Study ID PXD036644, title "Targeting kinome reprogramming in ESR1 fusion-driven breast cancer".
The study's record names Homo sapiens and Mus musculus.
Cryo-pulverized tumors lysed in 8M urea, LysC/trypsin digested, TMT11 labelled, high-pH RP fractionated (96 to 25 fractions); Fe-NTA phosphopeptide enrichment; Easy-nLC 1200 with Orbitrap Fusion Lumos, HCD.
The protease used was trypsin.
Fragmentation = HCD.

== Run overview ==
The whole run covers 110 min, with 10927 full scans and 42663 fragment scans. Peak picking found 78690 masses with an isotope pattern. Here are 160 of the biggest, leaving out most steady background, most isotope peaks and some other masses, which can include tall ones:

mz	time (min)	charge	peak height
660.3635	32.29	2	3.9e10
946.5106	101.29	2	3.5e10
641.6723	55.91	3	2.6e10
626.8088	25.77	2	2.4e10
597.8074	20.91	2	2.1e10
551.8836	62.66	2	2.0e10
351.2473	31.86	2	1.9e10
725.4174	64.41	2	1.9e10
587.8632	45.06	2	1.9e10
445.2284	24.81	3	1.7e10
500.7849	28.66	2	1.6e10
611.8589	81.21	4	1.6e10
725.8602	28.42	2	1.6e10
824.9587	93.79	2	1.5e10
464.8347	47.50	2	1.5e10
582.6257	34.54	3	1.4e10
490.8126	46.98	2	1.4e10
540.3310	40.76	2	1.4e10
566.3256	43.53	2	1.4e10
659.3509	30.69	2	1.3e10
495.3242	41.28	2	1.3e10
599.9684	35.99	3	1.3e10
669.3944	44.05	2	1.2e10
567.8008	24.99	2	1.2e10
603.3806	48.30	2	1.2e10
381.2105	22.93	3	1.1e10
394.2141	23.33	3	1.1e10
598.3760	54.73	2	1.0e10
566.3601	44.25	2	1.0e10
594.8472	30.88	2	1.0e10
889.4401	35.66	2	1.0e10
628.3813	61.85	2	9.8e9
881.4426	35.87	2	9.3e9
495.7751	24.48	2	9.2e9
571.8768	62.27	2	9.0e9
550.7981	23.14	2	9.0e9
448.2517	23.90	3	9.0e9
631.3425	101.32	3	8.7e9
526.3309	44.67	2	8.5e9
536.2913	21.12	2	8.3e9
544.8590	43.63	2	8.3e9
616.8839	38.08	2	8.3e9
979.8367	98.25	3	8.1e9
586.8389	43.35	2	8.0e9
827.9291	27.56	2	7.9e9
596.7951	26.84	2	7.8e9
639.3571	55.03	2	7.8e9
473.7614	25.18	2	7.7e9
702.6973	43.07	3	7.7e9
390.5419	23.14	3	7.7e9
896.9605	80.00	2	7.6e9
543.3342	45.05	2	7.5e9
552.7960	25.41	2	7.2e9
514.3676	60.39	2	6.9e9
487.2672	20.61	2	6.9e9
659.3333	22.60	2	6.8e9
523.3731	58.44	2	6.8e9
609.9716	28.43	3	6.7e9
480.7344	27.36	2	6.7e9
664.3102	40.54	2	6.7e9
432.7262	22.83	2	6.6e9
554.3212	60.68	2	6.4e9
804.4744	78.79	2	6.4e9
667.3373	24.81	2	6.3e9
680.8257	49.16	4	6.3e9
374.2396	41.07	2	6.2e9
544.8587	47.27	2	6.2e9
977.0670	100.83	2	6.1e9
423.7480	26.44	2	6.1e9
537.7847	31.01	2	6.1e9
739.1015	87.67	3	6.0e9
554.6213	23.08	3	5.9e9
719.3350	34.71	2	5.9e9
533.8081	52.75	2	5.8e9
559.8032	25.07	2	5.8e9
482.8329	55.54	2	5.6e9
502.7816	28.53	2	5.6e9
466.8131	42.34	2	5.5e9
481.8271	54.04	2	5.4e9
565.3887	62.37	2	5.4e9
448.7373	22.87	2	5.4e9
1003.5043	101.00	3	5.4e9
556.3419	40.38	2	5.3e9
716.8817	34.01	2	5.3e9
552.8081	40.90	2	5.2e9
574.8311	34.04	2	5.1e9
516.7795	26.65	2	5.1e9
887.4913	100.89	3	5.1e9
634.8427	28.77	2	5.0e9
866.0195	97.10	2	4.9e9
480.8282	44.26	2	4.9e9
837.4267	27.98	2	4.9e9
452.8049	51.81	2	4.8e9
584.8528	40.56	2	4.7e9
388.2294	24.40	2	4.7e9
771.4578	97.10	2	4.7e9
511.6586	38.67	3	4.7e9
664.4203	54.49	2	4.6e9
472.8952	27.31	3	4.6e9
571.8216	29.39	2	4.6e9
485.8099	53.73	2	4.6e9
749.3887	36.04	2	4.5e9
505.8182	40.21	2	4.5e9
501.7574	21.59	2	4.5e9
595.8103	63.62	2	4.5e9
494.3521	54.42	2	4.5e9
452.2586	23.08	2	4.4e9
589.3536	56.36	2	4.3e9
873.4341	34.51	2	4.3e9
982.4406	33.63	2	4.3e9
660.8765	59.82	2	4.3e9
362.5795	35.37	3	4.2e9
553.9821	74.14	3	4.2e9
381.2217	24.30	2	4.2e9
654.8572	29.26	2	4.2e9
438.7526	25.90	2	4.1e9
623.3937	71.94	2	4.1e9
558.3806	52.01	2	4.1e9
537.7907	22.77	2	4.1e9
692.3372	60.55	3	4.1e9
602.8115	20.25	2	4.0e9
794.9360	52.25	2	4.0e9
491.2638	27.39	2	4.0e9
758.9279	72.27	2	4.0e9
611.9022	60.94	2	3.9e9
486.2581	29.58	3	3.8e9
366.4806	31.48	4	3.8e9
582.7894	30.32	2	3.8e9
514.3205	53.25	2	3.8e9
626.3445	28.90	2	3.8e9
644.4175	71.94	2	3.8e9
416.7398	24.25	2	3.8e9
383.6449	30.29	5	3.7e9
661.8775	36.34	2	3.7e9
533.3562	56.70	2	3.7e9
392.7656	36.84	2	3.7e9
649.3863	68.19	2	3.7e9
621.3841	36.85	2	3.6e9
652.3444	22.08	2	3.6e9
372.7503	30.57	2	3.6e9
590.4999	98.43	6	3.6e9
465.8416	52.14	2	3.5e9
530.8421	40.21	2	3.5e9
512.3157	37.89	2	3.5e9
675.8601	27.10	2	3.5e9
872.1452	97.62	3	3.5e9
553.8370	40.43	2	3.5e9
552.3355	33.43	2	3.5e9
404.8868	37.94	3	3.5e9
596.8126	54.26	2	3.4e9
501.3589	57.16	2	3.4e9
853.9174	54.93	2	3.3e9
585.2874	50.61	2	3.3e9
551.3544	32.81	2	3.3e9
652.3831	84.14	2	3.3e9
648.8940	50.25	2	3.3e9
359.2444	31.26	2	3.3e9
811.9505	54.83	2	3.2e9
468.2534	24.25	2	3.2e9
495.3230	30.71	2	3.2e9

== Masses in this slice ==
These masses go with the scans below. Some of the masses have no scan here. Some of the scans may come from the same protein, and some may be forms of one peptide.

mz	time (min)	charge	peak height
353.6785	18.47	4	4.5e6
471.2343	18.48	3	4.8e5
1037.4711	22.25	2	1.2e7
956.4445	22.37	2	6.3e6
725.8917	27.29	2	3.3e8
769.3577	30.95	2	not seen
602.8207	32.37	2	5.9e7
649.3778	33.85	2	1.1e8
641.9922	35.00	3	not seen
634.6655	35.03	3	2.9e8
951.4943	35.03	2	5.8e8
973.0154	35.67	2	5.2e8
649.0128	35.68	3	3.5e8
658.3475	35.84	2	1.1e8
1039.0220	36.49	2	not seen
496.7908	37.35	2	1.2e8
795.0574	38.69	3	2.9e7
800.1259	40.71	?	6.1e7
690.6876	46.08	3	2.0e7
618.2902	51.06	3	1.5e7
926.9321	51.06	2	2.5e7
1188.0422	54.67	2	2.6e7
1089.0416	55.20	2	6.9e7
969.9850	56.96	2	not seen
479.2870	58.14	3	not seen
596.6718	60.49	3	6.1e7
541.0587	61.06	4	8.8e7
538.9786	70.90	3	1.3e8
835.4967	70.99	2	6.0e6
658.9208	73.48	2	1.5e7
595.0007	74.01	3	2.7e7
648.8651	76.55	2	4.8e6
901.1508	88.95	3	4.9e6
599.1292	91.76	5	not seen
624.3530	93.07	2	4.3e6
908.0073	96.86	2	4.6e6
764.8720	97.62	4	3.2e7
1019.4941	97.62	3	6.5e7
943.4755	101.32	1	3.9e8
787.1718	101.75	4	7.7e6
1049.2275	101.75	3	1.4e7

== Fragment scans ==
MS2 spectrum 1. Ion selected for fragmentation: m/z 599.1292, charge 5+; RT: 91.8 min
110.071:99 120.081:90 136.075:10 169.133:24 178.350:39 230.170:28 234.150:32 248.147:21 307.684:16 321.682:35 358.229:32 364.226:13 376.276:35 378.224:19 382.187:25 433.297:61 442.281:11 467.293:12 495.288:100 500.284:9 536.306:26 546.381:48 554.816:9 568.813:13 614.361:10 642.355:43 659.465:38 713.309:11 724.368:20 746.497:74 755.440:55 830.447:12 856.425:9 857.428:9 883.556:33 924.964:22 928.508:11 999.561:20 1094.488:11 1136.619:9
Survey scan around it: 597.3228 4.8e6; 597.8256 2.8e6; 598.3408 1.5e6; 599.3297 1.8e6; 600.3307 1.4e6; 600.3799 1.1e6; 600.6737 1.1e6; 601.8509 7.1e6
Possible identities:
1. [TMT6plex]-QHFIPFHPVSAENDFLHSLLGK[TMT6plex] - near certain, 99%
Protein: Dedicator of cytokinesis protein 2 (Dock2, Q8C3J5, Mus musculus)
Labelled peaks: y1 = 376.28, y2 = 433.30, y3 = 546.38, y4 = 659.47, y5 = 746.50, y6 = 883.56, y6(2+) = 442.28, y13(2+) = 830.45, y15(2+) = 928.51, b1 = 358.23, b2 = 495.29, b2(2+) = 248.15, b3 = 642.36, b3(2+) = 321.68, b4 = 755.44, b4(2+) = 378.22, b6 = 999.56, b6(2+) = 500.28, b7 = 1136.62, b7(2+) = 568.81, b14(2+) = 924.96, a2 = 467.29, a3 = 614.36, PFH internal = 382.19, imm. H = 110.07, imm. F = 120.08, tag ion = 230.17

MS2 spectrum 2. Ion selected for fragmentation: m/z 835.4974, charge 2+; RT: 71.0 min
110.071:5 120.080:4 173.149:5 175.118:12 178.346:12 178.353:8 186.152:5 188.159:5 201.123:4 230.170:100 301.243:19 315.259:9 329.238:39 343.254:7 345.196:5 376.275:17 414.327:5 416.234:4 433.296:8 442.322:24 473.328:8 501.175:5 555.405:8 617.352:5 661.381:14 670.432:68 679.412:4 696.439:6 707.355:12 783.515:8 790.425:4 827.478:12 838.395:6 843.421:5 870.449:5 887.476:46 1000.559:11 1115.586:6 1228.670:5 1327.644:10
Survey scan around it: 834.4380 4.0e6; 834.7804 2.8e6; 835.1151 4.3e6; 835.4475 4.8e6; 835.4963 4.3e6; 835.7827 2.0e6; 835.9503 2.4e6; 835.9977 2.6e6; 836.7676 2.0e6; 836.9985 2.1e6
Possible identities:
1. [TMT6plex]-VIIDIPEGGNGK[TMT6plex] - near certain, 99%
Protein: SH3 domain-containing protein 19 (SH3D19, Q5HYK7)
Labelled peaks: y1 = 376.28, y2 = 433.30, y5 = 661.38, y6 = 790.43, y7 = 887.48, y8 = 1000.56, y9 = 1115.59, y10 = 1228.67, b1 = 329.24, b2 = 442.32, b3 = 555.41, b4 = 670.43, b5 = 783.52, y7-17 = 870.45, a1 = 301.24, a2 = 414.33, tag ion = 230.17

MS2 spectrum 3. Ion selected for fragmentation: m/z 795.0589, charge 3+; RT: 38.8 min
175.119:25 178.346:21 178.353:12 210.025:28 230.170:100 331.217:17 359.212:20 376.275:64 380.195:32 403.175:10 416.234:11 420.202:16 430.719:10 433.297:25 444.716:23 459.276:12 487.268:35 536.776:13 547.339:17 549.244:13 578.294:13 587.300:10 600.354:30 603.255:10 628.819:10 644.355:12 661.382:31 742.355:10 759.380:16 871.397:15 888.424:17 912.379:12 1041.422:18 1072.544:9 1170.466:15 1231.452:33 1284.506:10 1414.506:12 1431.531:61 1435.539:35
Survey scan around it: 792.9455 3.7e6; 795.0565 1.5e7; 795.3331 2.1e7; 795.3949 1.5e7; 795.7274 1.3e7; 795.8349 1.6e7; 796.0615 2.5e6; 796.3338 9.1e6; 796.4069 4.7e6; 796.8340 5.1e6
Possible identities:
1. [TMT6plex]-EREDEIATM[Oxidation]EC[Carbamidomethyl]INNGK[TMT6plex] - near certain, 99%
Protein: 4-trimethylaminobutyraldehyde dehydrogenase (ALDH9A1, P49189)
Labelled peaks: y1 = 376.28, y2 = 433.30, y3 = 547.34, y4 = 661.38, b1 = 359.21, b3 = 644.36, b4 = 759.38, b4(2+) = 380.20, b5 = 888.42, b5(2+) = 444.72, b7 = 1072.54, b7(2+) = 536.78, b8(2+) = 587.30, b4-17 = 742.36, b5-17 = 871.40, b8-18(2+) = 578.29, a1 = 331.22, tag ion = 230.17

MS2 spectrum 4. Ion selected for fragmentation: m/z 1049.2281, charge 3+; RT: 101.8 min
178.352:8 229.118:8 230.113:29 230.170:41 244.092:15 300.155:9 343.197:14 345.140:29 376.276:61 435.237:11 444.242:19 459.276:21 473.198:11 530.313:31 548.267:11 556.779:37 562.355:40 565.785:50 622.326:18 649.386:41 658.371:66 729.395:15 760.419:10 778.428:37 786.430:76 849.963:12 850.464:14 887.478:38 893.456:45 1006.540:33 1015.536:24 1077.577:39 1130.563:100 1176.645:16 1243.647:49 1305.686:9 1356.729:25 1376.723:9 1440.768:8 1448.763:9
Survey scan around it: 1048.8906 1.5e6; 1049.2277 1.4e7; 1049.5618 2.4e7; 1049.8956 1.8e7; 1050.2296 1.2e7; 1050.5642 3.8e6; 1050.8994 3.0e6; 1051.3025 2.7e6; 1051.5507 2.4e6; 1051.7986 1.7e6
Possible identities:
1. [TMT6plex]-TQAQQTQDLLTQLAAEVAIDESWK[TMT6plex] - near certain, 99%
Protein: Abscission/NoCut checkpoint regulator (ZFYVE19, Q96K21)
Labelled peaks: y1 = 376.28, y2 = 562.36, y3 = 649.39, y4 = 778.43, y5 = 893.46, y6 = 1006.54, y7 = 1077.58, y8 = 1176.65, y9 = 1305.69, y10 = 1376.72, b2 = 459.28, b3 = 530.31, b4 = 658.37, b5 = 786.43, b6 = 887.48, b7 = 1015.54, b8 = 1130.56, b9 = 1243.65, b10 = 1356.73, y4-18 = 760.42, DL internal = 229.12, QT internal = 230.11, QD internal = 244.09, AEV internal = 300.16, LTQ internal = 343.20, TQD internal = 345.14, QTQD internal = 473.20, tag ion = 230.17

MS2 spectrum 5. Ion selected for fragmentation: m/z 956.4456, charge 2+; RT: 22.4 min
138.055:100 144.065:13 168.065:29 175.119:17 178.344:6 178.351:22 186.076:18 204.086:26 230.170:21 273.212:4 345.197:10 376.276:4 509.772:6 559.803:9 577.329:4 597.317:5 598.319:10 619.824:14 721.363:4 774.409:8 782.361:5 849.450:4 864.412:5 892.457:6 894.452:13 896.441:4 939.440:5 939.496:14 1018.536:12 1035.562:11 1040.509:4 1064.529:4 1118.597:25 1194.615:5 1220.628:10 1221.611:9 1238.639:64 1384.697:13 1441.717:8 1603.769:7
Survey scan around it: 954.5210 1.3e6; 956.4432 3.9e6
Possible identities:
1. [TMT6plex]-DN[Glycan:HexNAc2Hex2Fuc1]TTVTR - very likely, 90%
Protein: Lysosome-associated membrane glycoprotein 1 (LAMP1, P11279)
Labelled peaks: y1 = 175.12, y5 = 577.33, b1 = 345.20, ox HexNAc fragment = 138.06, ox HexNAc fragment = 144.07, ox HexNAc-2H2O = 168.07, ox HexNAc-H2O = 186.08, ox HexNAc = 204.09, Y1(2+) = 619.82, Y2(2+) = 721.36, Y0 = 1035.56, Y1 = 1238.64, Y1+Fuc = 1384.70, Y2 = 1441.72, Y3 = 1603.77, tag ion = 230.17

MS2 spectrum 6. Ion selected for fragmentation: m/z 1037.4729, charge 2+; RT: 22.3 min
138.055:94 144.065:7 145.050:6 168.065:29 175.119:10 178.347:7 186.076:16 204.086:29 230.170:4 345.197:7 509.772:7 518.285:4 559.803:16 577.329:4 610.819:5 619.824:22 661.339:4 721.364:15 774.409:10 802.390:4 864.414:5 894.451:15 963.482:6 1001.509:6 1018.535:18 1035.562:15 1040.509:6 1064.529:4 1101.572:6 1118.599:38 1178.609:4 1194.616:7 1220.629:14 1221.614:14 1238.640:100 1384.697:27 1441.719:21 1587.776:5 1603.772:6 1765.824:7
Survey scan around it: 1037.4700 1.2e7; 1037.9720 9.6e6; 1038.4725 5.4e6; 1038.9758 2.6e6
Possible identities:
1. [TMT6plex]-DN[Glycan:HexNAc2Hex3Fuc1]TTVTR - very likely, 90%
Protein: Lysosome-associated membrane glycoprotein 1 (LAMP1, P11279)
Labelled peaks: y1 = 175.12, y5 = 577.33, b1 = 345.20, b4 = 661.34, ox HexNAc fragment = 138.06, ox HexNAc fragment = 144.07, ox HexNAc-2H2O = 168.07, ox HexNAc-H2O = 186.08, ox HexNAc = 204.09, Y0(2+) = 518.29, Y1(2+) = 619.82, Y2(2+) = 721.36, Y3(2+) = 802.39, Y0 = 1035.56, Y1 = 1238.64, Y1+Fuc = 1384.70, Y2 = 1441.72, Y2+Fuc = 1587.78, Y3 = 1603.77, Y4 = 1765.82, tag ion = 230.17

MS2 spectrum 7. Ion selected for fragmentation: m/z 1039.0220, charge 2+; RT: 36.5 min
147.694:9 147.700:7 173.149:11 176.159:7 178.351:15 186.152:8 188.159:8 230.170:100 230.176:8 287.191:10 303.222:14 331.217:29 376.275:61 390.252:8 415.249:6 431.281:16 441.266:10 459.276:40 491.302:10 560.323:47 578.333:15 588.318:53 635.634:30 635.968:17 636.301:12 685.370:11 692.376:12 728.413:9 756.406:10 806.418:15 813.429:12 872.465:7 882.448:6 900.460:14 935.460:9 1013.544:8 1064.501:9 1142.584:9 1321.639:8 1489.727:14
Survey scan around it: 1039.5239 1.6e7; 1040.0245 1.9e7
Possible identities:
1. [TMT6plex]-TQEPAGSLEENNSDK[TMT6plex] - near certain, 99%
Protein: Cyclin-dependent kinase 12 (CDK12, Q9NYV4)
Labelled peaks: y1 = 376.28, y2 = 491.30, y3 = 578.33, y4 = 692.38, y5 = 806.42, y6 = 935.46, y7 = 1064.50, y10 = 1321.64, y12 = 1489.73, b1 = 331.22, b2 = 459.28, b3 = 588.32, b4 = 685.37, b5 = 756.41, b6 = 813.43, b7 = 900.46, b8 = 1013.54, b9 = 1142.58, b2-18 = 441.27, b7-18 = 882.45, a1 = 303.22, a2 = 431.28, a3 = 560.32, a5 = 728.41, a7 = 872.47, tag ion = 230.17

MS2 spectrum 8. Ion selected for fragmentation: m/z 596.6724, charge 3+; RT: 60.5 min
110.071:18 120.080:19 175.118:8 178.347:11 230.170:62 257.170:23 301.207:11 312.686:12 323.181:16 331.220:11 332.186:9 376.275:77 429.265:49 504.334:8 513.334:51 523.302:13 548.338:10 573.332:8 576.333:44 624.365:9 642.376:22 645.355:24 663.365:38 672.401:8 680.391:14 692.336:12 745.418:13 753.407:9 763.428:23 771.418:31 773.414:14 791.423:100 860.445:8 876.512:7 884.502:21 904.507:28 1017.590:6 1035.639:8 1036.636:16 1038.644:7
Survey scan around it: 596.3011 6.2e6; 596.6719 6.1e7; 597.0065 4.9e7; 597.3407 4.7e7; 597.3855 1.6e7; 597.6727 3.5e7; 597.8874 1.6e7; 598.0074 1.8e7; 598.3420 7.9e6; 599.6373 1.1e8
Possible identities:
1. [TMT6plex]-AQFSQILEEHK[TMT6plex] - near certain, 99%
Protein: SH3 domain-binding protein 5-like (SH3BP5L, Q7L8J4)
Labelled peaks: y1 = 376.28, y2 = 513.33, y2(2+) = 257.17, y3 = 642.38, y4 = 771.42, y5 = 884.50, b1 = 301.21, b2 = 429.27, b3 = 576.33, b4 = 663.37, b5 = 791.42, b6 = 904.51, b7 = 1017.59, y3-18 = 624.37, y3-18(2+) = 312.69, y4-18 = 753.41, b4-18 = 645.36, b5-18 = 773.41, a3 = 548.34, a5 = 763.43, a6 = 876.51, imm. H = 110.07, imm. F = 120.08, tag ion = 230.17

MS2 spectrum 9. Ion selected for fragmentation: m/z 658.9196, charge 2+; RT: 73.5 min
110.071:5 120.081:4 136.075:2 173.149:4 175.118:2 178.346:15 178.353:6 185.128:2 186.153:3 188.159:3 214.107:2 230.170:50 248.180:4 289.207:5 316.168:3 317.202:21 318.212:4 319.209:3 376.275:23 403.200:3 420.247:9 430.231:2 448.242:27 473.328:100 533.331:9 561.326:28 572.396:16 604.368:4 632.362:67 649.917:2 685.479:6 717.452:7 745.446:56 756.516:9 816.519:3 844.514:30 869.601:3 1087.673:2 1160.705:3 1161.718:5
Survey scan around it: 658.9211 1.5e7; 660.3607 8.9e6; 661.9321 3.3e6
Possible identities:
1. [TMT6plex]-SMLAIVPK[TMT6plex] - near certain, 99%
Protein: SH3 domain-containing protein 19 (SH3D19, Q5HYK7)
Labelled peaks: y1 = 376.28, y2 = 473.33, y3 = 572.40, y4 = 685.48, y5 = 756.52, y6 = 869.60, b1 = 317.20, b2 = 448.24, b3 = 561.33, b4 = 632.36, b5 = 745.45, b6 = 844.51, b2-18 = 430.23, a1 = 289.21, a2 = 420.25, a3 = 533.33, a4 = 604.37, a5 = 717.45, a6 = 816.52, p-18(2+) = 649.92, LA internal = 185.13, MLA internal = 316.17, tag ion = 230.17

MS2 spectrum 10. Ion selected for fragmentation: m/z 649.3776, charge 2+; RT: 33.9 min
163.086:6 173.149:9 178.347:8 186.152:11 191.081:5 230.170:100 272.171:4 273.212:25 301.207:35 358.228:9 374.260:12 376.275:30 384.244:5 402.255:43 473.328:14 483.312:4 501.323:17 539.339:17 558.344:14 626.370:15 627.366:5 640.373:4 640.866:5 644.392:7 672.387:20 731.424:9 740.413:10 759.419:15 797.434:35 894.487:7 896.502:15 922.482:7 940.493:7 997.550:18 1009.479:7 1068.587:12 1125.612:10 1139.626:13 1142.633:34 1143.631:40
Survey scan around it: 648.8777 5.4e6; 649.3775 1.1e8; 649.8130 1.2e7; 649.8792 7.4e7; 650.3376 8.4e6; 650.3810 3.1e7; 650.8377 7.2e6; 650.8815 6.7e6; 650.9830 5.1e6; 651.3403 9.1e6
Possible identities:
1. [TMT6plex]-ATVGNSYK[TMT6plex] - near certain, 99%
Protein: Lysosome-associated membrane glycoprotein 1 (LAMP1, P11279)
Labelled peaks: y1 = 376.28, y2 = 539.34, y3 = 626.37, y4 = 740.41, y5 = 797.43, y6 = 896.50, y7 = 997.55, b1 = 301.21, b2 = 402.26, b3 = 501.32, b4 = 558.34, b5 = 672.39, b6 = 759.42, b7 = 922.48, b2-18 = 384.24, b3-18 = 483.31, a1 = 273.21, a2 = 374.26, a3 = 473.33, a5 = 644.39, a6 = 731.42, a7 = 894.49, p-18(2+) = 640.37, p-17(2+) = 640.87, tag ion = 230.17

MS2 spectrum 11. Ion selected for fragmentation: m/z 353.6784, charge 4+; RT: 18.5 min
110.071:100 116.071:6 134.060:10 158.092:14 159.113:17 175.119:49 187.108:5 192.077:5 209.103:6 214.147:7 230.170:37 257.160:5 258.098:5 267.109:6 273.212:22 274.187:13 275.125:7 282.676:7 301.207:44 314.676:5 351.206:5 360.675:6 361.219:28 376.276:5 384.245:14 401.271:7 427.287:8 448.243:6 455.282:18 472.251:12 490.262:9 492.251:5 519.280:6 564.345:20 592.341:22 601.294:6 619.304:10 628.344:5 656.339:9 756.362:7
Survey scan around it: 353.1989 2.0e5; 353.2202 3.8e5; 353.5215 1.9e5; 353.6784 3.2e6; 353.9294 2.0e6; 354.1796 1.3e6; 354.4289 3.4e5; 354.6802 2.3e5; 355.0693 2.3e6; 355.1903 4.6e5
Possible identities:
1. [TMT6plex]-AM[Oxidation]AHHEESVR - near certain, 99%
Protein: Rhophilin-2 (RHPN2, Q8IUC4) (or a close relative)
Labelled peaks: y1 = 175.12, y2 = 274.19, y3 = 361.22, y4 = 490.26, y5 = 619.30, y6 = 756.36, b1 = 301.21, b2 = 448.24, b3 = 519.28, b4 = 656.34, y1-17 = 158.09, y2-17 = 257.16, y4-18 = 472.25, y5-18 = 601.29, b2-64 = 384.25, b3-64 = 455.28, b4-64 = 592.34, a1 = 273.21, a4 = 628.34, SV-28 internal = 159.11, SV internal = 187.11, AH internal = 209.10, HE internal = 267.11, HH internal = 275.13, imm. H = 110.07, tag ion = 230.17

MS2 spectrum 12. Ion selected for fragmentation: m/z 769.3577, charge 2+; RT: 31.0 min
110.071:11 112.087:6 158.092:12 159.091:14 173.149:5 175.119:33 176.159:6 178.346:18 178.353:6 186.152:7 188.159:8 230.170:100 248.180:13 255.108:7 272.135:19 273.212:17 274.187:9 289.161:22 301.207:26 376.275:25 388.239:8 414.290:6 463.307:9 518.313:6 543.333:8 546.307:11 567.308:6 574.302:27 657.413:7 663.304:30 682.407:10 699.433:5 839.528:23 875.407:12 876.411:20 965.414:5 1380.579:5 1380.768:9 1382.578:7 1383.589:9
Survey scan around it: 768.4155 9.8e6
Possible identities:
1. [TMT6plex]-ASGEWDSGTENR - near certain, 99%
Protein: SH3 domain-containing protein 19 (SH3D19, Q5HYK7)
Labelled peaks: y1 = 175.12, y2 = 289.16, y6 = 663.30, b1 = 301.21, b2 = 388.24, b4 = 574.30, b6 = 875.41, y1-17 = 158.09, y2-17 = 272.14, a1 = 273.21, a4 = 546.31, imm. R-17 = 112.09, imm. W = 159.09, tag ion = 230.17

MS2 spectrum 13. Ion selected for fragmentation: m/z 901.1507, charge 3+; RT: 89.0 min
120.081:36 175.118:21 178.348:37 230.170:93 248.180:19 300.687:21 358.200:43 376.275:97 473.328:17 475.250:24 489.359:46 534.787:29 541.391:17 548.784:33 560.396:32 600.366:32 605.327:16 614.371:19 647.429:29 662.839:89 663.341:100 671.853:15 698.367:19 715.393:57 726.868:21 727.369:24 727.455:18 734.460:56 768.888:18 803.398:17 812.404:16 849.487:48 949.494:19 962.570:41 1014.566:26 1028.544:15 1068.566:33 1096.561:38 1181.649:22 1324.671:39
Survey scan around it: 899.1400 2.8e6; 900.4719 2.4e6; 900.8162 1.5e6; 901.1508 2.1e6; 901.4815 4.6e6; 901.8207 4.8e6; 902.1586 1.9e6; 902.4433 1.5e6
Possible identities:
1. [TMT6plex]-RVDDFSFIDQTSVLDSSALK[TMT6plex] - near certain, 99%
Protein: Uncharacterized protein KIAA1671 (KIAA1671, Q9BY89)
Labelled peaks: y1 = 376.28, y2 = 489.36, y3 = 560.40, y4 = 647.43, y5 = 734.46, y6 = 849.49, y7 = 962.57, b3 = 600.37, b3(2+) = 300.69, b4 = 715.39, b4(2+) = 358.20, b6 = 949.49, b6(2+) = 475.25, b7 = 1096.56, b7(2+) = 548.78, b8(2+) = 605.33, b9 = 1324.67, b9(2+) = 662.84, b10(2+) = 726.87, b4-17 = 698.37, a7 = 1068.57, imm. F = 120.08, tag ion = 230.17, b9(2+) M+1 = 663.34, b10(2+) M+1 = 727.37

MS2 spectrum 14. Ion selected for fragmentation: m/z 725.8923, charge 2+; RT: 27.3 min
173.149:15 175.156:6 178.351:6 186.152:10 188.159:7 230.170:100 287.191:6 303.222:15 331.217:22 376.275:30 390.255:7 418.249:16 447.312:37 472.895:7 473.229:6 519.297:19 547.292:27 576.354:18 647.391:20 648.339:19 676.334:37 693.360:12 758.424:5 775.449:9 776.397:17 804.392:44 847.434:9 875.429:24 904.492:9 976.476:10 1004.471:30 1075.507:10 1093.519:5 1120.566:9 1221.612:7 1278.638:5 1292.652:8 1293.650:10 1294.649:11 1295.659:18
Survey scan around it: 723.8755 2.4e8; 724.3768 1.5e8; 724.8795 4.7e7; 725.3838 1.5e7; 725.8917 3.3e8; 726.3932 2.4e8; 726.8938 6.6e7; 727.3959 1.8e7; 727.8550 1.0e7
Possible identities:
1. [TMT6plex]-TSEEQAEAK[TMT6plex] - near certain, 99%
Protein: Geranylgeranyl transferase type-2 subunit alpha (RABGGTA, Q92696)
Labelled peaks: y1 = 376.28, y2 = 447.31, y3 = 576.35, y4 = 647.39, y5 = 775.45, y6 = 904.49, y8 = 1120.57, b1 = 331.22, b2 = 418.25, b3 = 547.29, b4 = 676.33, b5 = 804.39, b6 = 875.43, b7 = 1004.47, b8 = 1075.51, y5-17 = 758.42, a1 = 303.22, a2 = 390.26, a3 = 519.30, a4 = 648.34, a5 = 776.40, a6 = 847.43, a7 = 976.48, tag ion = 230.17

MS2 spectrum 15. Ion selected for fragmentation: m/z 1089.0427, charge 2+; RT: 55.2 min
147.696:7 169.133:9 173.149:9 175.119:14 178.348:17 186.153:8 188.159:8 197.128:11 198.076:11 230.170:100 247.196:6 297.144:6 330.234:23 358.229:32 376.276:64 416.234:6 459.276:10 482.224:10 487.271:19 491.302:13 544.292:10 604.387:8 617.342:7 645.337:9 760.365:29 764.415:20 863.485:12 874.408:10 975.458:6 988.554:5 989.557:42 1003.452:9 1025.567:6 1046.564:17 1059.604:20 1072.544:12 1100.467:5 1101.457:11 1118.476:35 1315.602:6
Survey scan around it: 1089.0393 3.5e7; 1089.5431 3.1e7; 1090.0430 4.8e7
Possible identities:
1. [TMT6plex]-QEGTDNEDPVVC[Carbamidomethyl]LDK[TMT6plex] - near certain, 99%
Protein: Sickle tail protein homolog (KIAA1217, Q5T5P2)
Labelled peaks: y1 = 376.28, y2 = 491.30, y3 = 604.39, y4 = 764.42, y5 = 863.49, y7 = 1059.60, b1 = 358.23, b2 = 487.27, b3 = 544.29, b4 = 645.34, b5 = 760.37, b6 = 874.41, b7 = 1003.45, b8 = 1118.48, b8-18 = 1100.47, b8-17 = 1101.46, a1 = 330.23, a2 = 459.28, a4 = 617.34, a7 = 975.46, PV-28 internal = 169.13, PV internal = 197.13, tag ion = 230.17

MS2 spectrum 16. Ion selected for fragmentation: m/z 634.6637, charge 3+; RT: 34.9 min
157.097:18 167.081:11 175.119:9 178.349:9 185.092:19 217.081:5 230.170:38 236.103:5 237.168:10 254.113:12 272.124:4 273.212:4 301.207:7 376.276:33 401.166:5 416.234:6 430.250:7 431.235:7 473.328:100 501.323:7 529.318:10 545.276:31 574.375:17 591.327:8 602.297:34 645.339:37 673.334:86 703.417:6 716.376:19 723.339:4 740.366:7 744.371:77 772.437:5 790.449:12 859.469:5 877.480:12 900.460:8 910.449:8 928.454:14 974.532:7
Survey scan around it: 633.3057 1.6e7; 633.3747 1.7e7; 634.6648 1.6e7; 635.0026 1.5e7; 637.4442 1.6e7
Possible identities:
1. [TMT6plex]-AEDGAAPSPSSETPK[TMT6plex] - near certain, 99%
Protein: Myristoylated alanine-rich C-kinase substrate (Marcks, P26645, Mus musculus)
Labelled peaks: y1 = 376.28, y2 = 473.33, y2(2+) = 237.17, y3 = 574.38, y4 = 703.42, y5 = 790.45, y6 = 877.48, y7 = 974.53, b1 = 301.21, b2 = 430.25, b3 = 545.28, b4 = 602.30, b5 = 673.33, b6 = 744.37, b8 = 928.45, y5-18 = 772.44, y6-18 = 859.47, b8-18 = 910.45, a1 = 273.21, a5 = 645.34, a6 = 716.38, a8 = 900.46, PS-28 internal = 157.10, PS-18 internal = 167.08, PS internal = 185.09, SE internal = 217.08, SPS-18 internal = 254.11, SPS internal = 272.12, PSSE internal = 401.17, tag ion = 230.17

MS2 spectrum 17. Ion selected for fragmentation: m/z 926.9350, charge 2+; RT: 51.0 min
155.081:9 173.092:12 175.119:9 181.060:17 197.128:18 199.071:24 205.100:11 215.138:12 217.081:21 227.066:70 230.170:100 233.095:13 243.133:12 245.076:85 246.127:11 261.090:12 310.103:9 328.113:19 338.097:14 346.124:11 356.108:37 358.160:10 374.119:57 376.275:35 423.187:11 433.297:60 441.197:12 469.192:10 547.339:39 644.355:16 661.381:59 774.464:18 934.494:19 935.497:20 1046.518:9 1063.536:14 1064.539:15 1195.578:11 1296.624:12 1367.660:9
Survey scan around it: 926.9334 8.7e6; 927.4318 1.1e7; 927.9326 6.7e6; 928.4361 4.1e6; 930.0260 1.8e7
Against scan 3, this peptide measures about 530.30 Da lighter. Shared peaks include scan 3's y1, y2, y3 and y4.
Possible identities:
1. EDEIATMEC[Carbamidomethyl]INNGK[TMT6plex] - near certain, 99%
Protein: 4-trimethylaminobutyraldehyde dehydrogenase (ALDH9A1, P49189)
Labelled peaks: y1 = 376.28, y2 = 433.30, y3 = 547.34, y4 = 661.38, y5 = 774.46, y6 = 934.49, y7 = 1063.54, b2 = 245.08, b3 = 374.12, y4-17 = 644.36, y7-17 = 1046.52, b2-18 = 227.07, b3-18 = 356.11, b4-18 = 469.19, a2 = 217.08, a3 = 346.12, AT-18 internal = 155.08, AT internal = 173.09, TM-28 internal = 205.10, EI-28 internal = 215.14, TM internal = 233.10, EI internal = 243.13, ME internal = 261.09, DEI internal = 358.16, tag ion = 230.17, y6 M+1 = 935.50, y7 M+1 = 1064.54

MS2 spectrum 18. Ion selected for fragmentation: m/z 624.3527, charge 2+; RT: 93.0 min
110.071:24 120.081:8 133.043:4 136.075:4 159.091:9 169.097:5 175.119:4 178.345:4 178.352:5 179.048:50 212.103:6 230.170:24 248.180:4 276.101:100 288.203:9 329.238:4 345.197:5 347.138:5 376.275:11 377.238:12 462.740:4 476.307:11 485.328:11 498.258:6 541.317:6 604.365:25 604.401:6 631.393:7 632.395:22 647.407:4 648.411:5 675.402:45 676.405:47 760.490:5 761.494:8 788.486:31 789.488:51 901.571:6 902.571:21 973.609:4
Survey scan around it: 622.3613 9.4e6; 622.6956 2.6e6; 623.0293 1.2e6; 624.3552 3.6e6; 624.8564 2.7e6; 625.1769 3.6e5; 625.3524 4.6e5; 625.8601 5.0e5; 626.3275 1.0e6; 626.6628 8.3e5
Possible identities:
1. [TMT6plex]-FVQALLAPC[Carbamidomethyl] - near certain, 99%
Protein: Lipase maturation factor 2 (LMF2, Q9BU23)
Labelled peaks: y1 = 179.05, y2 = 276.10, y3 = 347.14, b1 = 377.24, b2 = 476.31, b3 = 604.37, b4 = 675.40, b5 = 788.49, b6 = 901.57, a4 = 647.41, a5 = 760.49, AP internal = 169.10, imm. F = 120.08, imm. C(cam) = 133.04, tag ion = 230.17

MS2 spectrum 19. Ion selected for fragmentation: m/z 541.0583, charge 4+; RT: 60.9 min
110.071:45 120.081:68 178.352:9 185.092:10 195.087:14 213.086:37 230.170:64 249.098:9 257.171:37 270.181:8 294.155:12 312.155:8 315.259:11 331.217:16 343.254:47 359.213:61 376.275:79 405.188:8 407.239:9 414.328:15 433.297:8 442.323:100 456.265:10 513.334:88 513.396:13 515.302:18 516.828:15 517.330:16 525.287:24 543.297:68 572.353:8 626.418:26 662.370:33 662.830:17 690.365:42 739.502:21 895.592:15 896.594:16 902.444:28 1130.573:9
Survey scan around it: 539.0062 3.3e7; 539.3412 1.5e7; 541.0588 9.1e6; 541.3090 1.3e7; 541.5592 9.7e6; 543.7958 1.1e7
Possible identities:
1. [TMT6plex]-EPSFPDVQHGVLIHK[TMT6plex] - near certain, 99%
Protein: Serine protease HTRA2, mitochondrial (HTRA2, O43464)
Labelled peaks: y1 = 376.28, y2 = 513.33, y2(2+) = 257.17, y3 = 626.42, y4 = 739.50, y6 = 895.59, y7(2+) = 516.83, b1 = 359.21, b2 = 456.27, b3 = 543.30, b4 = 690.37, b6 = 902.44, b3-18 = 525.29, a1 = 331.22, a3 = 515.30, a4 = 662.37, PS internal = 185.09, HG internal = 195.09, PD internal = 213.09, GVL internal = 270.18, HGV internal = 294.16, PDV internal = 312.16, HGVL internal = 407.24, imm. H = 110.07, imm. F = 120.08, tag ion = 230.17, y7(2+) M+1 = 517.33, y6 M+1 = 896.59

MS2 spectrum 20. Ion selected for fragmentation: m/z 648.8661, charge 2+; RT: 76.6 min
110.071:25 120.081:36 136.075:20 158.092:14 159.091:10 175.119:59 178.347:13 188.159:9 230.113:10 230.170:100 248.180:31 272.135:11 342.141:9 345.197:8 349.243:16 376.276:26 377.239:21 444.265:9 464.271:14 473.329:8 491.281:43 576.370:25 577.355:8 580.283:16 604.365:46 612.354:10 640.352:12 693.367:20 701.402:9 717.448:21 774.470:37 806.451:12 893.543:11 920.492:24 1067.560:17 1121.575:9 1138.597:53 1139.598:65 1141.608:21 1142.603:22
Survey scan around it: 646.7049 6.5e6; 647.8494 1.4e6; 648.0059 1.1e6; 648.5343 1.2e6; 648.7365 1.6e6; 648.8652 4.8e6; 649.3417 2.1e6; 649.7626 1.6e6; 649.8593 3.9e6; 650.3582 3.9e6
Possible identities:
1. [TMT6plex]-FNIIGFSNR - near certain, 99%
Protein: Inter-alpha-trypsin inhibitor heavy chain H5 (Itih5, Q8BJD1, Mus musculus)
Labelled peaks: y1 = 175.12, y5 = 580.28, y6 = 693.37, y7 = 806.45, y8 = 920.49, b1 = 377.24, b2 = 491.28, b3 = 604.37, b4 = 717.45, b5 = 774.47, y1-17 = 158.09, y2-17 = 272.14, a1 = 349.24, a3 = 576.37, p-17(2+) = 640.35, imm. F = 120.08, tag ion = 230.17

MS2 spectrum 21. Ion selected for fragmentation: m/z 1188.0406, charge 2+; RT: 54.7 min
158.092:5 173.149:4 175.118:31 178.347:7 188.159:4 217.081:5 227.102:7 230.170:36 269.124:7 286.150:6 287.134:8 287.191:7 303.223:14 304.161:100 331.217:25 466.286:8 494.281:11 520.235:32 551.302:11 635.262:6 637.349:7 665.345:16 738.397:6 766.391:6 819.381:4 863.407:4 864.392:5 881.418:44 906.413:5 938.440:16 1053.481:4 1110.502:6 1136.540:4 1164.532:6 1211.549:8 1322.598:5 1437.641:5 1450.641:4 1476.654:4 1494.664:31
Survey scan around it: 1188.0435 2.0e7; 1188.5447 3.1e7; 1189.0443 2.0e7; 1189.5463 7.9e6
Possible identities:
1. [TMT6plex]-TYGNTDGPETGFSAIDTDER - near certain, 99%
Protein: Cyclin-dependent kinase 12 (CDK12, Q9NYV4)
Labelled peaks: y1 = 175.12, y2 = 304.16, y4 = 520.24, y5 = 635.26, y7 = 819.38, y8 = 906.41, y9 = 1053.48, y10 = 1110.50, y11 = 1211.55, y13 = 1437.64, y14 = 1494.66, b1 = 331.22, b2 = 494.28, b3 = 551.30, b4 = 665.35, b5 = 766.39, b6 = 881.42, b7 = 938.44, b9 = 1164.53, b11 = 1322.60, y1-17 = 158.09, y2-18 = 286.15, y2-17 = 287.13, y14-18 = 1476.65, b6-18 = 863.41, b6-17 = 864.39, a1 = 303.22, a2 = 466.29, a4 = 637.35, a5 = 738.40, a9 = 1136.54, TD internal = 217.08, PE internal = 227.10, tag ion = 230.17

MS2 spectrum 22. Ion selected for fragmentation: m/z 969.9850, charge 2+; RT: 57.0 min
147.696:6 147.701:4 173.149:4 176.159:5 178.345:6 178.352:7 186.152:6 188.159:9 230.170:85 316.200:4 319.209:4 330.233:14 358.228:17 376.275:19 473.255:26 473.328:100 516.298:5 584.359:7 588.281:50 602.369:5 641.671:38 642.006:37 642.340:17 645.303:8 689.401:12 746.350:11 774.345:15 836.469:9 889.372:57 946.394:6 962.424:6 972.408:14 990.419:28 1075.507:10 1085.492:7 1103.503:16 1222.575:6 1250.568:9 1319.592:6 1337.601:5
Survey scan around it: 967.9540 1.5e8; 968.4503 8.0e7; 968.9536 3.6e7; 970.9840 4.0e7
Possible identities:
1. [TMT6plex]-QDDGEDTLFSEPK[TMT6plex] - near certain, 99%
Protein: Uncharacterized protein C1orf198 (C1orf198, Q9H425)
Labelled peaks: y1 = 376.28, y2 = 473.33, y3 = 602.37, y4 = 689.40, y5 = 836.47, b1 = 358.23, b2 = 473.26, b3 = 588.28, b4 = 645.30, b5 = 774.35, b6 = 889.37, b7 = 990.42, b8 = 1103.50, b9 = 1250.57, b10 = 1337.60, y3-18 = 584.36, b7-18 = 972.41, b8-18 = 1085.49, b10-18 = 1319.59, a1 = 330.23, a5 = 746.35, a7 = 962.42, a8 = 1075.51, a9 = 1222.58, tag ion = 230.17

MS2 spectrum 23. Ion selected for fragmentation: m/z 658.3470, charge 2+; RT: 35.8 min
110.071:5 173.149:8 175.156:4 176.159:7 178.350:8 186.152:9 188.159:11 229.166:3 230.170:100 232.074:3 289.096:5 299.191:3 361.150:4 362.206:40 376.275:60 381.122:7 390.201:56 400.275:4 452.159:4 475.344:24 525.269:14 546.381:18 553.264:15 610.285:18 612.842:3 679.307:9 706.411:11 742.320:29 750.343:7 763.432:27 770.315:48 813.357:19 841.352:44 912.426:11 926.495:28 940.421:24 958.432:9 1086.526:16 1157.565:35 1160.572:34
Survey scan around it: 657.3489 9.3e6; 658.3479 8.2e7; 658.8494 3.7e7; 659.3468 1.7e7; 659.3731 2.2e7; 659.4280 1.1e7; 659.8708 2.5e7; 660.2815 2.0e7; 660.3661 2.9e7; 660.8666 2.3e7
Possible identities:
1. [TMT6plex]-C[Carbamidomethyl]YGC[Carbamidomethyl]AVK[TMT6plex] - near certain, 99%
Protein: Abscission/NoCut checkpoint regulator (ZFYVE19, Q96K21)
Labelled peaks: y1 = 376.28, y2 = 475.34, y3 = 546.38, y4 = 706.41, y5 = 763.43, y6 = 926.50, b1 = 390.20, b2 = 553.26, b3 = 610.29, b4 = 770.32, b5 = 841.35, b6 = 940.42, a1 = 362.21, a2 = 525.27, a4 = 742.32, a5 = 813.36, a6 = 912.43, C[Carbamidomethyl]A internal = 232.07, GC[Carbamidomethyl]A internal = 289.10, YGC[Carbamidomethyl] internal = 381.12, YGC[Carbamidomethyl]A internal = 452.16, tag ion = 230.17

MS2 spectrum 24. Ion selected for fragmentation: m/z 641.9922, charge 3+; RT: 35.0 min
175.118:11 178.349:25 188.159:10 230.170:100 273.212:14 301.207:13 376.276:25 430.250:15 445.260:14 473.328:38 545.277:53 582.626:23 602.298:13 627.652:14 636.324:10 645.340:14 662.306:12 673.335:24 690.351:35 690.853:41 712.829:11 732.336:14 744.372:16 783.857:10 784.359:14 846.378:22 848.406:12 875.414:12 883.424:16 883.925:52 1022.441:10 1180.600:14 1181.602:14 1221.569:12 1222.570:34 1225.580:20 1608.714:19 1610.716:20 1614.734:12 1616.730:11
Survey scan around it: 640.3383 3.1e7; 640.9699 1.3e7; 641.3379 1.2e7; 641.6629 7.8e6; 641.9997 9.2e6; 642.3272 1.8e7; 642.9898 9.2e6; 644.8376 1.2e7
Relative to scan 16, the neutral mass is about 21.99 Da heavier. Recurring here: that scan's b1, b2, b3, b4, b5, b6, y1 and y2.
Possible identities:
1. [TMT6plex]-AEDGAAPSPSSETPK[TMT6plex] and a sodium ion in place of a proton (+21.982 Da), position not fixed by the fragments - very likely, 90%
Protein: Myristoylated alanine-rich C-kinase substrate (Marcks, P26645, Mus musculus)
Labelled peaks: y1 = 376.28, y2 = 473.33, y9 = 1180.60, y12(2+) = 690.35, b1 = 301.21, b2 = 430.25, b3 = 545.28, b4 = 602.30, b5 = 673.34, b6 = 744.37, a1 = 273.21, a5 = 645.34, p-17(3+) = 636.32, tag ion = 230.17, y12(2+) M+1 = 690.85, y9 M+1 = 1181.60

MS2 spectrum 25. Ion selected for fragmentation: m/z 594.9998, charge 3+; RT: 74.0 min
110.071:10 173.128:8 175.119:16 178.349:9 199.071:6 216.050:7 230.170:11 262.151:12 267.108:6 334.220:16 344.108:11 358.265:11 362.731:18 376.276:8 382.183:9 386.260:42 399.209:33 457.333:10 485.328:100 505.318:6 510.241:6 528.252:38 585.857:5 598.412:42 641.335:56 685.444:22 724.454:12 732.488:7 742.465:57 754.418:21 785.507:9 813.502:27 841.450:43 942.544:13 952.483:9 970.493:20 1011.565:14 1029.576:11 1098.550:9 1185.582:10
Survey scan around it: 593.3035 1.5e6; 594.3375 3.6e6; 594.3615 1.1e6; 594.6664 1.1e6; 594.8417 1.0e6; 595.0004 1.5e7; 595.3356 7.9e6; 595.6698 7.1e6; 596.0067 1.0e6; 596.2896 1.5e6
Possible identities:
1. [TMT6plex]-GVVLSGAESLLEHSR - near certain, 99%
Protein: Uncharacterized protein KIAA1671 (KIAA1671, Q9BY89)
Labelled peaks: y1 = 175.12, y2 = 262.15, y3 = 399.21, y4 = 528.25, y5 = 641.34, y6 = 754.42, y7 = 841.45, y8 = 970.49, y10 = 1098.55, y11 = 1185.58, b2 = 386.26, b3 = 485.33, b4 = 598.41, b5 = 685.44, b6 = 742.47, b7 = 813.50, b8 = 942.54, b9 = 1029.58, y3-17 = 382.18, y4-18 = 510.24, y8-18 = 952.48, b6-18 = 724.45, b9-18 = 1011.57, a2 = 358.27, a3 = 457.33, a7 = 785.51, EH internal = 267.11, imm. H = 110.07, tag ion = 230.17

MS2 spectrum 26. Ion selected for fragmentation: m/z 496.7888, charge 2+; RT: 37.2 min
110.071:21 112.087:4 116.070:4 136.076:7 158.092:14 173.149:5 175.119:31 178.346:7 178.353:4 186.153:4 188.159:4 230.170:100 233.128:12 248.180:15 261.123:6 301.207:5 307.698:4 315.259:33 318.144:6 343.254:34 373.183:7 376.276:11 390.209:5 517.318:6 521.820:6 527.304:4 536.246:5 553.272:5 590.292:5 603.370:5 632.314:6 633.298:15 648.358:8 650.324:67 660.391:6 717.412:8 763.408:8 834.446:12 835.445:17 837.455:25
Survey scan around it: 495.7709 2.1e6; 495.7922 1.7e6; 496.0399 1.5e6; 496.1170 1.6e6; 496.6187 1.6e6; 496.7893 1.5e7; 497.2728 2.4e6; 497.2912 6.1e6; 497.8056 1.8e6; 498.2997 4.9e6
Possible identities:
1. [TMT6plex]-IPYGGTR - near certain, 99%
Protein: Sickle tail protein homolog (KIAA1217, Q5T5P2)
Labelled peaks: y1 = 175.12, y4 = 390.21, y5 = 553.27, y6 = 650.32, b1 = 343.25, b3 = 603.37, b4 = 660.39, b5 = 717.41, y1-17 = 158.09, y4-17 = 373.18, y5-17 = 536.25, y6-18 = 632.31, y6-17 = 633.30, a1 = 315.26, PY-28 internal = 233.13, PY internal = 261.12, PYG internal = 318.14, imm. R-17 = 112.09, imm. Y = 136.08, tag ion = 230.17

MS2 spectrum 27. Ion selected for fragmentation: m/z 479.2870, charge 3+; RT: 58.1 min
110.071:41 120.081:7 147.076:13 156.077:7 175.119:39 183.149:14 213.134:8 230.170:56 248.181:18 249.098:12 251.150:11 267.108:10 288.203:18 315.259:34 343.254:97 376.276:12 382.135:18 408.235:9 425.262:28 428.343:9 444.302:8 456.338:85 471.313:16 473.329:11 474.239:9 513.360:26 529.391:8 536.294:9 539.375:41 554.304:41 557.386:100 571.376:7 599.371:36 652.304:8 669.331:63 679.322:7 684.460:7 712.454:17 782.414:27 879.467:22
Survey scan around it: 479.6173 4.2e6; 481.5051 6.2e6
Possible identities:
1. [TMT6plex]-IITPLDEHLR - near certain, 99%
Protein: SH3 domain-containing protein 19 (SH3D19, Q5HYK7)
Labelled peaks: y1 = 175.12, y2 = 288.20, y3 = 425.26, y3(2+) = 213.13, y4 = 554.30, y5 = 669.33, y6 = 782.41, y7 = 879.47, b1 = 343.25, b2 = 456.34, b3 = 557.39, y3-17 = 408.24, y4-18 = 536.29, y5-17 = 652.30, b3-18 = 539.38, a1 = 315.26, a2 = 428.34, a3 = 529.39, EH-18 internal = 249.10, HL internal = 251.15, EH internal = 267.11, DEH internal = 382.14, imm. H = 110.07, tag ion = 230.17

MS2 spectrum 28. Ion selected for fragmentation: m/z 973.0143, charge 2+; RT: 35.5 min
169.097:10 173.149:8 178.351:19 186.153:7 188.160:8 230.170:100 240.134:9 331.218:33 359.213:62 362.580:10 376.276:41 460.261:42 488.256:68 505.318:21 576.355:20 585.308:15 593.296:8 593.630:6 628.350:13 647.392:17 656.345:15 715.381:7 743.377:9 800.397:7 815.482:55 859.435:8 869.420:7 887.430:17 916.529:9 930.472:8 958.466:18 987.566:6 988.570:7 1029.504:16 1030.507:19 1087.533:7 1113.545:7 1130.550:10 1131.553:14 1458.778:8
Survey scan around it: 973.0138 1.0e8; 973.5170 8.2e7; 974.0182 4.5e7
Possible identities:
1. [TMT6plex]-EEPASGSAATPAAAEK[TMT6plex] - near certain, 99%
Protein: Myristoylated alanine-rich C-kinase substrate (Marcks, P26645, Mus musculus)
Labelled peaks: y1 = 376.28, y2 = 505.32, y3 = 576.36, y4 = 647.39, y6 = 815.48, y7 = 916.53, y8 = 987.57, b1 = 359.21, b2 = 488.26, b3 = 585.31, b4 = 656.35, b5 = 743.38, b6 = 800.40, b7 = 887.43, b8 = 958.47, b9 = 1029.50, b10 = 1130.55, b7-18 = 869.42, a1 = 331.22, a2 = 460.26, a4 = 628.35, a5 = 715.38, a7 = 859.44, a8 = 930.47, PA internal = 169.10, PAA internal = 240.13, tag ion = 230.17, y8 M+1 = 988.57, b9 M+1 = 1030.51

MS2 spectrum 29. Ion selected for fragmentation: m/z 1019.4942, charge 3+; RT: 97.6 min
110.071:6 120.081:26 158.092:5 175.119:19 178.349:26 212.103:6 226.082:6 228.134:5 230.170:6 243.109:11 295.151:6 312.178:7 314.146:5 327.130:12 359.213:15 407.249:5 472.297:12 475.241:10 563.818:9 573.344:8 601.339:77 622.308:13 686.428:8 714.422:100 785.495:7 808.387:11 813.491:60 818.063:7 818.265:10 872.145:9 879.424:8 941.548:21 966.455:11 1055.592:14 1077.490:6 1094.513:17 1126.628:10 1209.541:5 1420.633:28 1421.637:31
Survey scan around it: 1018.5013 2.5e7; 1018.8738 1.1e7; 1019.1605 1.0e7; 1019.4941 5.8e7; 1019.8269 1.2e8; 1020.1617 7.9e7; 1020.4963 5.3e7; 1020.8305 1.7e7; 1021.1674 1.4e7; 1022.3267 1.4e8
Possible identities:
1. [TMT6plex]-ELELVQNAFFTDPNDQSAWFYHR - near certain, 99%
Protein: Geranylgeranyl transferase type-2 subunit alpha (RABGGTA, Q92696)
Labelled peaks: y1 = 175.12, y2 = 312.18, y3 = 475.24, y4 = 622.31, y5 = 808.39, y6 = 879.42, y7 = 966.46, y8 = 1094.51, y9 = 1209.54, y11 = 1420.63, b1 = 359.21, b2 = 472.30, b3 = 601.34, b4 = 714.42, b5 = 813.49, b6 = 941.55, b7 = 1055.59, b8 = 1126.63, y1-17 = 158.09, y2-17 = 295.15, y8-17 = 1077.49, a3 = 573.34, a4 = 686.43, a5 = 785.50, PN internal = 212.10, VQ internal = 228.13, QN internal = 243.11, QNA internal = 314.15, DPN internal = 327.13, imm. H = 110.07, imm. F = 120.08, tag ion = 230.17, y11 M+1 = 1421.64

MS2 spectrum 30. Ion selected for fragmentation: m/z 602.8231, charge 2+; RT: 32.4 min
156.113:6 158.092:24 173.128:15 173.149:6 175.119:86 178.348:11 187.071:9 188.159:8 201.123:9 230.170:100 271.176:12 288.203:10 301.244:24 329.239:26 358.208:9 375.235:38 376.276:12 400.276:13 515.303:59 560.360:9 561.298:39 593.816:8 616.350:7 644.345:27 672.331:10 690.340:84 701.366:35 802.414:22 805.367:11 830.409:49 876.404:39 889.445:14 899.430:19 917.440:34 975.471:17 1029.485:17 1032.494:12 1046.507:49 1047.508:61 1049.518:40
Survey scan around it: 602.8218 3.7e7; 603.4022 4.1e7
Possible identities:
1. [TMT6plex]-VADEGESLR - near certain, 99%
Protein: Eukaryotic translation initiation factor 4 gamma 3 (Eif4g3, Q80XI3, Mus musculus)
Labelled peaks: y1 = 175.12, y2 = 288.20, y3 = 375.24, y5 = 561.30, y6 = 690.34, y7 = 805.37, y8 = 876.40, b1 = 329.24, b2 = 400.28, b3 = 515.30, b4 = 644.35, b5 = 701.37, b6 = 830.41, b7 = 917.44, y1-17 = 158.09, y2-17 = 271.18, y3-17 = 358.21, y6-18 = 672.33, b7-18 = 899.43, a1 = 301.24, a4 = 616.35, a6 = 802.41, a7 = 889.45, p-18(2+) = 593.82, SL-28 internal = 173.13, AD internal = 187.07, SL internal = 201.12, tag ion = 230.17

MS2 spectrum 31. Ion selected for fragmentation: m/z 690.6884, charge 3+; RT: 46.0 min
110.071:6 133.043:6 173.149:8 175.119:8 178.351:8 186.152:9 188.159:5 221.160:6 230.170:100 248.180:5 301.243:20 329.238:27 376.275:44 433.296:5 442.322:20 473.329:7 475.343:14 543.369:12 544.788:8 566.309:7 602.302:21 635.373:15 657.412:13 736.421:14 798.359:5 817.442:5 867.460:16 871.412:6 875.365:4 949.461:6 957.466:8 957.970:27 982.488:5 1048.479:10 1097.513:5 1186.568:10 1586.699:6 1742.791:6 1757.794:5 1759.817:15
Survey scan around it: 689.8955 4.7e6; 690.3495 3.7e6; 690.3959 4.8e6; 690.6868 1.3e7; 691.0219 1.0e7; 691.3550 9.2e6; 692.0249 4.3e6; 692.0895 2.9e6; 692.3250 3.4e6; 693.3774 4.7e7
Possible identities:
1. [TMT6plex]-VLTNC[Carbamidomethyl]RDDMTC[Carbamidomethyl]VK[TMT6plex] - near certain, 99%
Protein: 4-trimethylaminobutyraldehyde dehydrogenase (ALDH9A1, P49189)
Labelled peaks: y1 = 376.28, y2 = 475.34, y3 = 635.37, y4 = 736.42, y5 = 867.46, y6 = 982.49, y7 = 1097.51, y12(2+) = 871.41, b1 = 329.24, b2 = 442.32, b3 = 543.37, b4 = 657.41, b5 = 817.44, b7(2+) = 544.79, b8(2+) = 602.30, b11(2+) = 798.36, b8-17 = 1186.57, a1 = 301.24, imm. C(cam) = 133.04, tag ion = 230.17

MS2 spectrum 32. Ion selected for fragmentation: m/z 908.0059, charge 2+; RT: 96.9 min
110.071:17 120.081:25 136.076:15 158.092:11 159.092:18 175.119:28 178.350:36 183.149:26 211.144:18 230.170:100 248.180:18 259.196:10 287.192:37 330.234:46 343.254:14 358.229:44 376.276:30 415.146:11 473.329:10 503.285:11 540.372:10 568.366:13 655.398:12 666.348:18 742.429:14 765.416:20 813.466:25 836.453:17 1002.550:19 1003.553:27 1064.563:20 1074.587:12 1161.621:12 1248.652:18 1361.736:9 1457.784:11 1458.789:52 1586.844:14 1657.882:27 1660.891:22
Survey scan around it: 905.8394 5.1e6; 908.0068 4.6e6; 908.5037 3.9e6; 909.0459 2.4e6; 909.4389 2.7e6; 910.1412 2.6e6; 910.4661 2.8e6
Possible identities:
1. [TMT6plex]-GAPLSSAPILGGWFGR - very likely, 90%
Protein: NAD-dependent protein deacetylase sirtuin-7 (SIRT7, Q9NRC8)
Labelled peaks: y1 = 175.12, y9 = 1002.55, y14 = 1457.78, b1 = 287.19, b2 = 358.23, b4 = 568.37, b5 = 655.40, b6 = 742.43, b7 = 813.47, y1-17 = 158.09, a1 = 259.20, a2 = 330.23, a4 = 540.37, imm. F = 120.08, imm. W = 159.09, tag ion = 230.17

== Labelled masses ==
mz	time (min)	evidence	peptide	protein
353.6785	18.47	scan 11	[TMT6plex]-AM[Oxidation]AHHEESVR	RHPN2 (or a close relative)
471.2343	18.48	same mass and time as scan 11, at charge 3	[TMT6plex]-AM[Oxidation]AHHEESVR	RHPN2 (or a close relative)
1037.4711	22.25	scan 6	[TMT6plex]-DN[Glycan:HexNAc2Hex3Fuc1]TTVTR	LAMP1
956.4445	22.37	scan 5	[TMT6plex]-DN[Glycan:HexNAc2Hex2Fuc1]TTVTR	LAMP1
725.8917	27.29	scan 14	[TMT6plex]-TSEEQAEAK[TMT6plex]	RABGGTA
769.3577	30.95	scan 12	[TMT6plex]-ASGEWDSGTENR	SH3D19
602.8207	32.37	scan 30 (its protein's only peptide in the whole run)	[TMT6plex]-VADEGESLR	Eif4g3 (rests on one peptide)
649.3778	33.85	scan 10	[TMT6plex]-ATVGNSYK[TMT6plex]	LAMP1
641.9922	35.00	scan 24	[TMT6plex]-AEDGAAPSPSSETPK[TMT6plex], carrying a sodium ion in place of a proton (+21.982 Da) at an undetermined site	Marcks
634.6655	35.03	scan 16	[TMT6plex]-AEDGAAPSPSSETPK[TMT6plex]	Marcks
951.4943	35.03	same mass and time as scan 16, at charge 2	[TMT6plex]-AEDGAAPSPSSETPK[TMT6plex]	Marcks
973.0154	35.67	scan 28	[TMT6plex]-EEPASGSAATPAAAEK[TMT6plex]	Marcks
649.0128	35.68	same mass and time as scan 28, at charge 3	[TMT6plex]-EEPASGSAATPAAAEK[TMT6plex]	Marcks
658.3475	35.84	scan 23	[TMT6plex]-C[Carbamidomethyl]YGC[Carbamidomethyl]AVK[TMT6plex]	ZFYVE19
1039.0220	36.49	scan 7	[TMT6plex]-TQEPAGSLEENNSDK[TMT6plex]	CDK12
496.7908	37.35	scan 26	[TMT6plex]-IPYGGTR	KIAA1217
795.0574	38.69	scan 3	[TMT6plex]-EREDEIATM[Oxidation]EC[Carbamidomethyl]INNGK[TMT6plex]	ALDH9A1
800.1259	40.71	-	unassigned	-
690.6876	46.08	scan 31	[TMT6plex]-VLTNC[Carbamidomethyl]RDDMTC[Carbamidomethyl]VK[TMT6plex]	ALDH9A1
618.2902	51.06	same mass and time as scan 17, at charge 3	EDEIATMEC[Carbamidomethyl]INNGK[TMT6plex]	ALDH9A1
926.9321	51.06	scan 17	EDEIATMEC[Carbamidomethyl]INNGK[TMT6plex]	ALDH9A1
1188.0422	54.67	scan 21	[TMT6plex]-TYGNTDGPETGFSAIDTDER	CDK12
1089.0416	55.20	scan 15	[TMT6plex]-QEGTDNEDPVVC[Carbamidomethyl]LDK[TMT6plex]	KIAA1217
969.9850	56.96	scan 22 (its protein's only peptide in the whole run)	[TMT6plex]-QDDGEDTLFSEPK[TMT6plex]	C1orf198 (rests on one peptide)
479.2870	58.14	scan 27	[TMT6plex]-IITPLDEHLR	SH3D19
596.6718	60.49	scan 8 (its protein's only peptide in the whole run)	[TMT6plex]-AQFSQILEEHK[TMT6plex]	SH3BP5L (rests on one peptide)
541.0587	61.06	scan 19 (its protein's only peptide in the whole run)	[TMT6plex]-EPSFPDVQHGVLIHK[TMT6plex]	HTRA2 (rests on one peptide)
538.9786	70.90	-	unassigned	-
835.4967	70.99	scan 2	[TMT6plex]-VIIDIPEGGNGK[TMT6plex]	SH3D19
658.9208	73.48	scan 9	[TMT6plex]-SMLAIVPK[TMT6plex]	SH3D19
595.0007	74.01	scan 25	[TMT6plex]-GVVLSGAESLLEHSR	KIAA1671
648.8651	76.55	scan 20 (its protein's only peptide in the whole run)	[TMT6plex]-FNIIGFSNR	Itih5 (rests on one peptide)
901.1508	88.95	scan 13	[TMT6plex]-RVDDFSFIDQTSVLDSSALK[TMT6plex]	KIAA1671
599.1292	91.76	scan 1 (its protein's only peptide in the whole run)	[TMT6plex]-QHFIPFHPVSAENDFLHSLLGK[TMT6plex]	Dock2 (rests on one peptide)
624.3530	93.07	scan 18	[TMT6plex]-FVQALLAPC[Carbamidomethyl]	LMF2
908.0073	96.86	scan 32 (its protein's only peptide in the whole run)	[TMT6plex]-GAPLSSAPILGGWFGR	SIRT7 (rests on one peptide)
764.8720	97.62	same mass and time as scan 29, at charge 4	[TMT6plex]-ELELVQNAFFTDPNDQSAWFYHR	RABGGTA
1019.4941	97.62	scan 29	[TMT6plex]-ELELVQNAFFTDPNDQSAWFYHR	RABGGTA
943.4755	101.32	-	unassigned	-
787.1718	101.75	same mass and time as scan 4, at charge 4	[TMT6plex]-TQAQQTQDLLTQLAAEVAIDESWK[TMT6plex]	ZFYVE19
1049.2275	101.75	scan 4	[TMT6plex]-TQAQQTQDLLTQLAAEVAIDESWK[TMT6plex]	ZFYVE19

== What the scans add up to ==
- Scans 2, 9, 12 and 27: 4 peptides of SH3 domain-containing protein 19 (SH3D19, Q5HYK7). These scans cover residues 64-75, 471-480, 551-562 and 724-731 of its 790 residues.
- Scans 3, 17 and 31: 3 peptides of 4-trimethylaminobutyraldehyde dehydrogenase (ALDH9A1, P49189). These scans cover residues 86-101 and 377-389 of its 494 residues.
- Scans 4 and 23: 2 peptides of Abscission/NoCut checkpoint regulator (ZFYVE19, Q96K21). These scans cover residues 80-86 and 248-271 of its 471 residues.
- Scans 5, 6 and 10: 2 peptides of Lysosome-associated membrane glycoprotein 1 (LAMP1, P11279). These scans cover residues 248-254 and 330-337 of its 417 residues.
- Scans 7 and 21: 2 peptides of Cyclin-dependent kinase 12 (CDK12, Q9NYV4). These scans cover residues 1220-1234 and 1337-1356 of its 1490 residues.
- Scans 13 and 25: 2 peptides of Uncharacterized protein KIAA1671 (KIAA1671, Q9BY89). These scans cover residues 1042-1056 and 1625-1644 of its 1806 residues.
- Scans 14 and 29: 2 peptides of Geranylgeranyl transferase type-2 subunit alpha (RABGGTA, Q92696). These scans cover residues 9-17 and 211-233 of its 567 residues.
- Scans 15 and 26: 2 peptides of Sickle tail protein homolog (KIAA1217, Q5T5P2). These scans cover residues 330-336 and 1426-1440 of its 1943 residues.
- Scans 16, 24 and 28: 2 peptides of Myristoylated alanine-rich C-kinase substrate (Marcks, P26645, Mus musculus). These scans cover residues 70-85 and 131-145 of its 309 residues.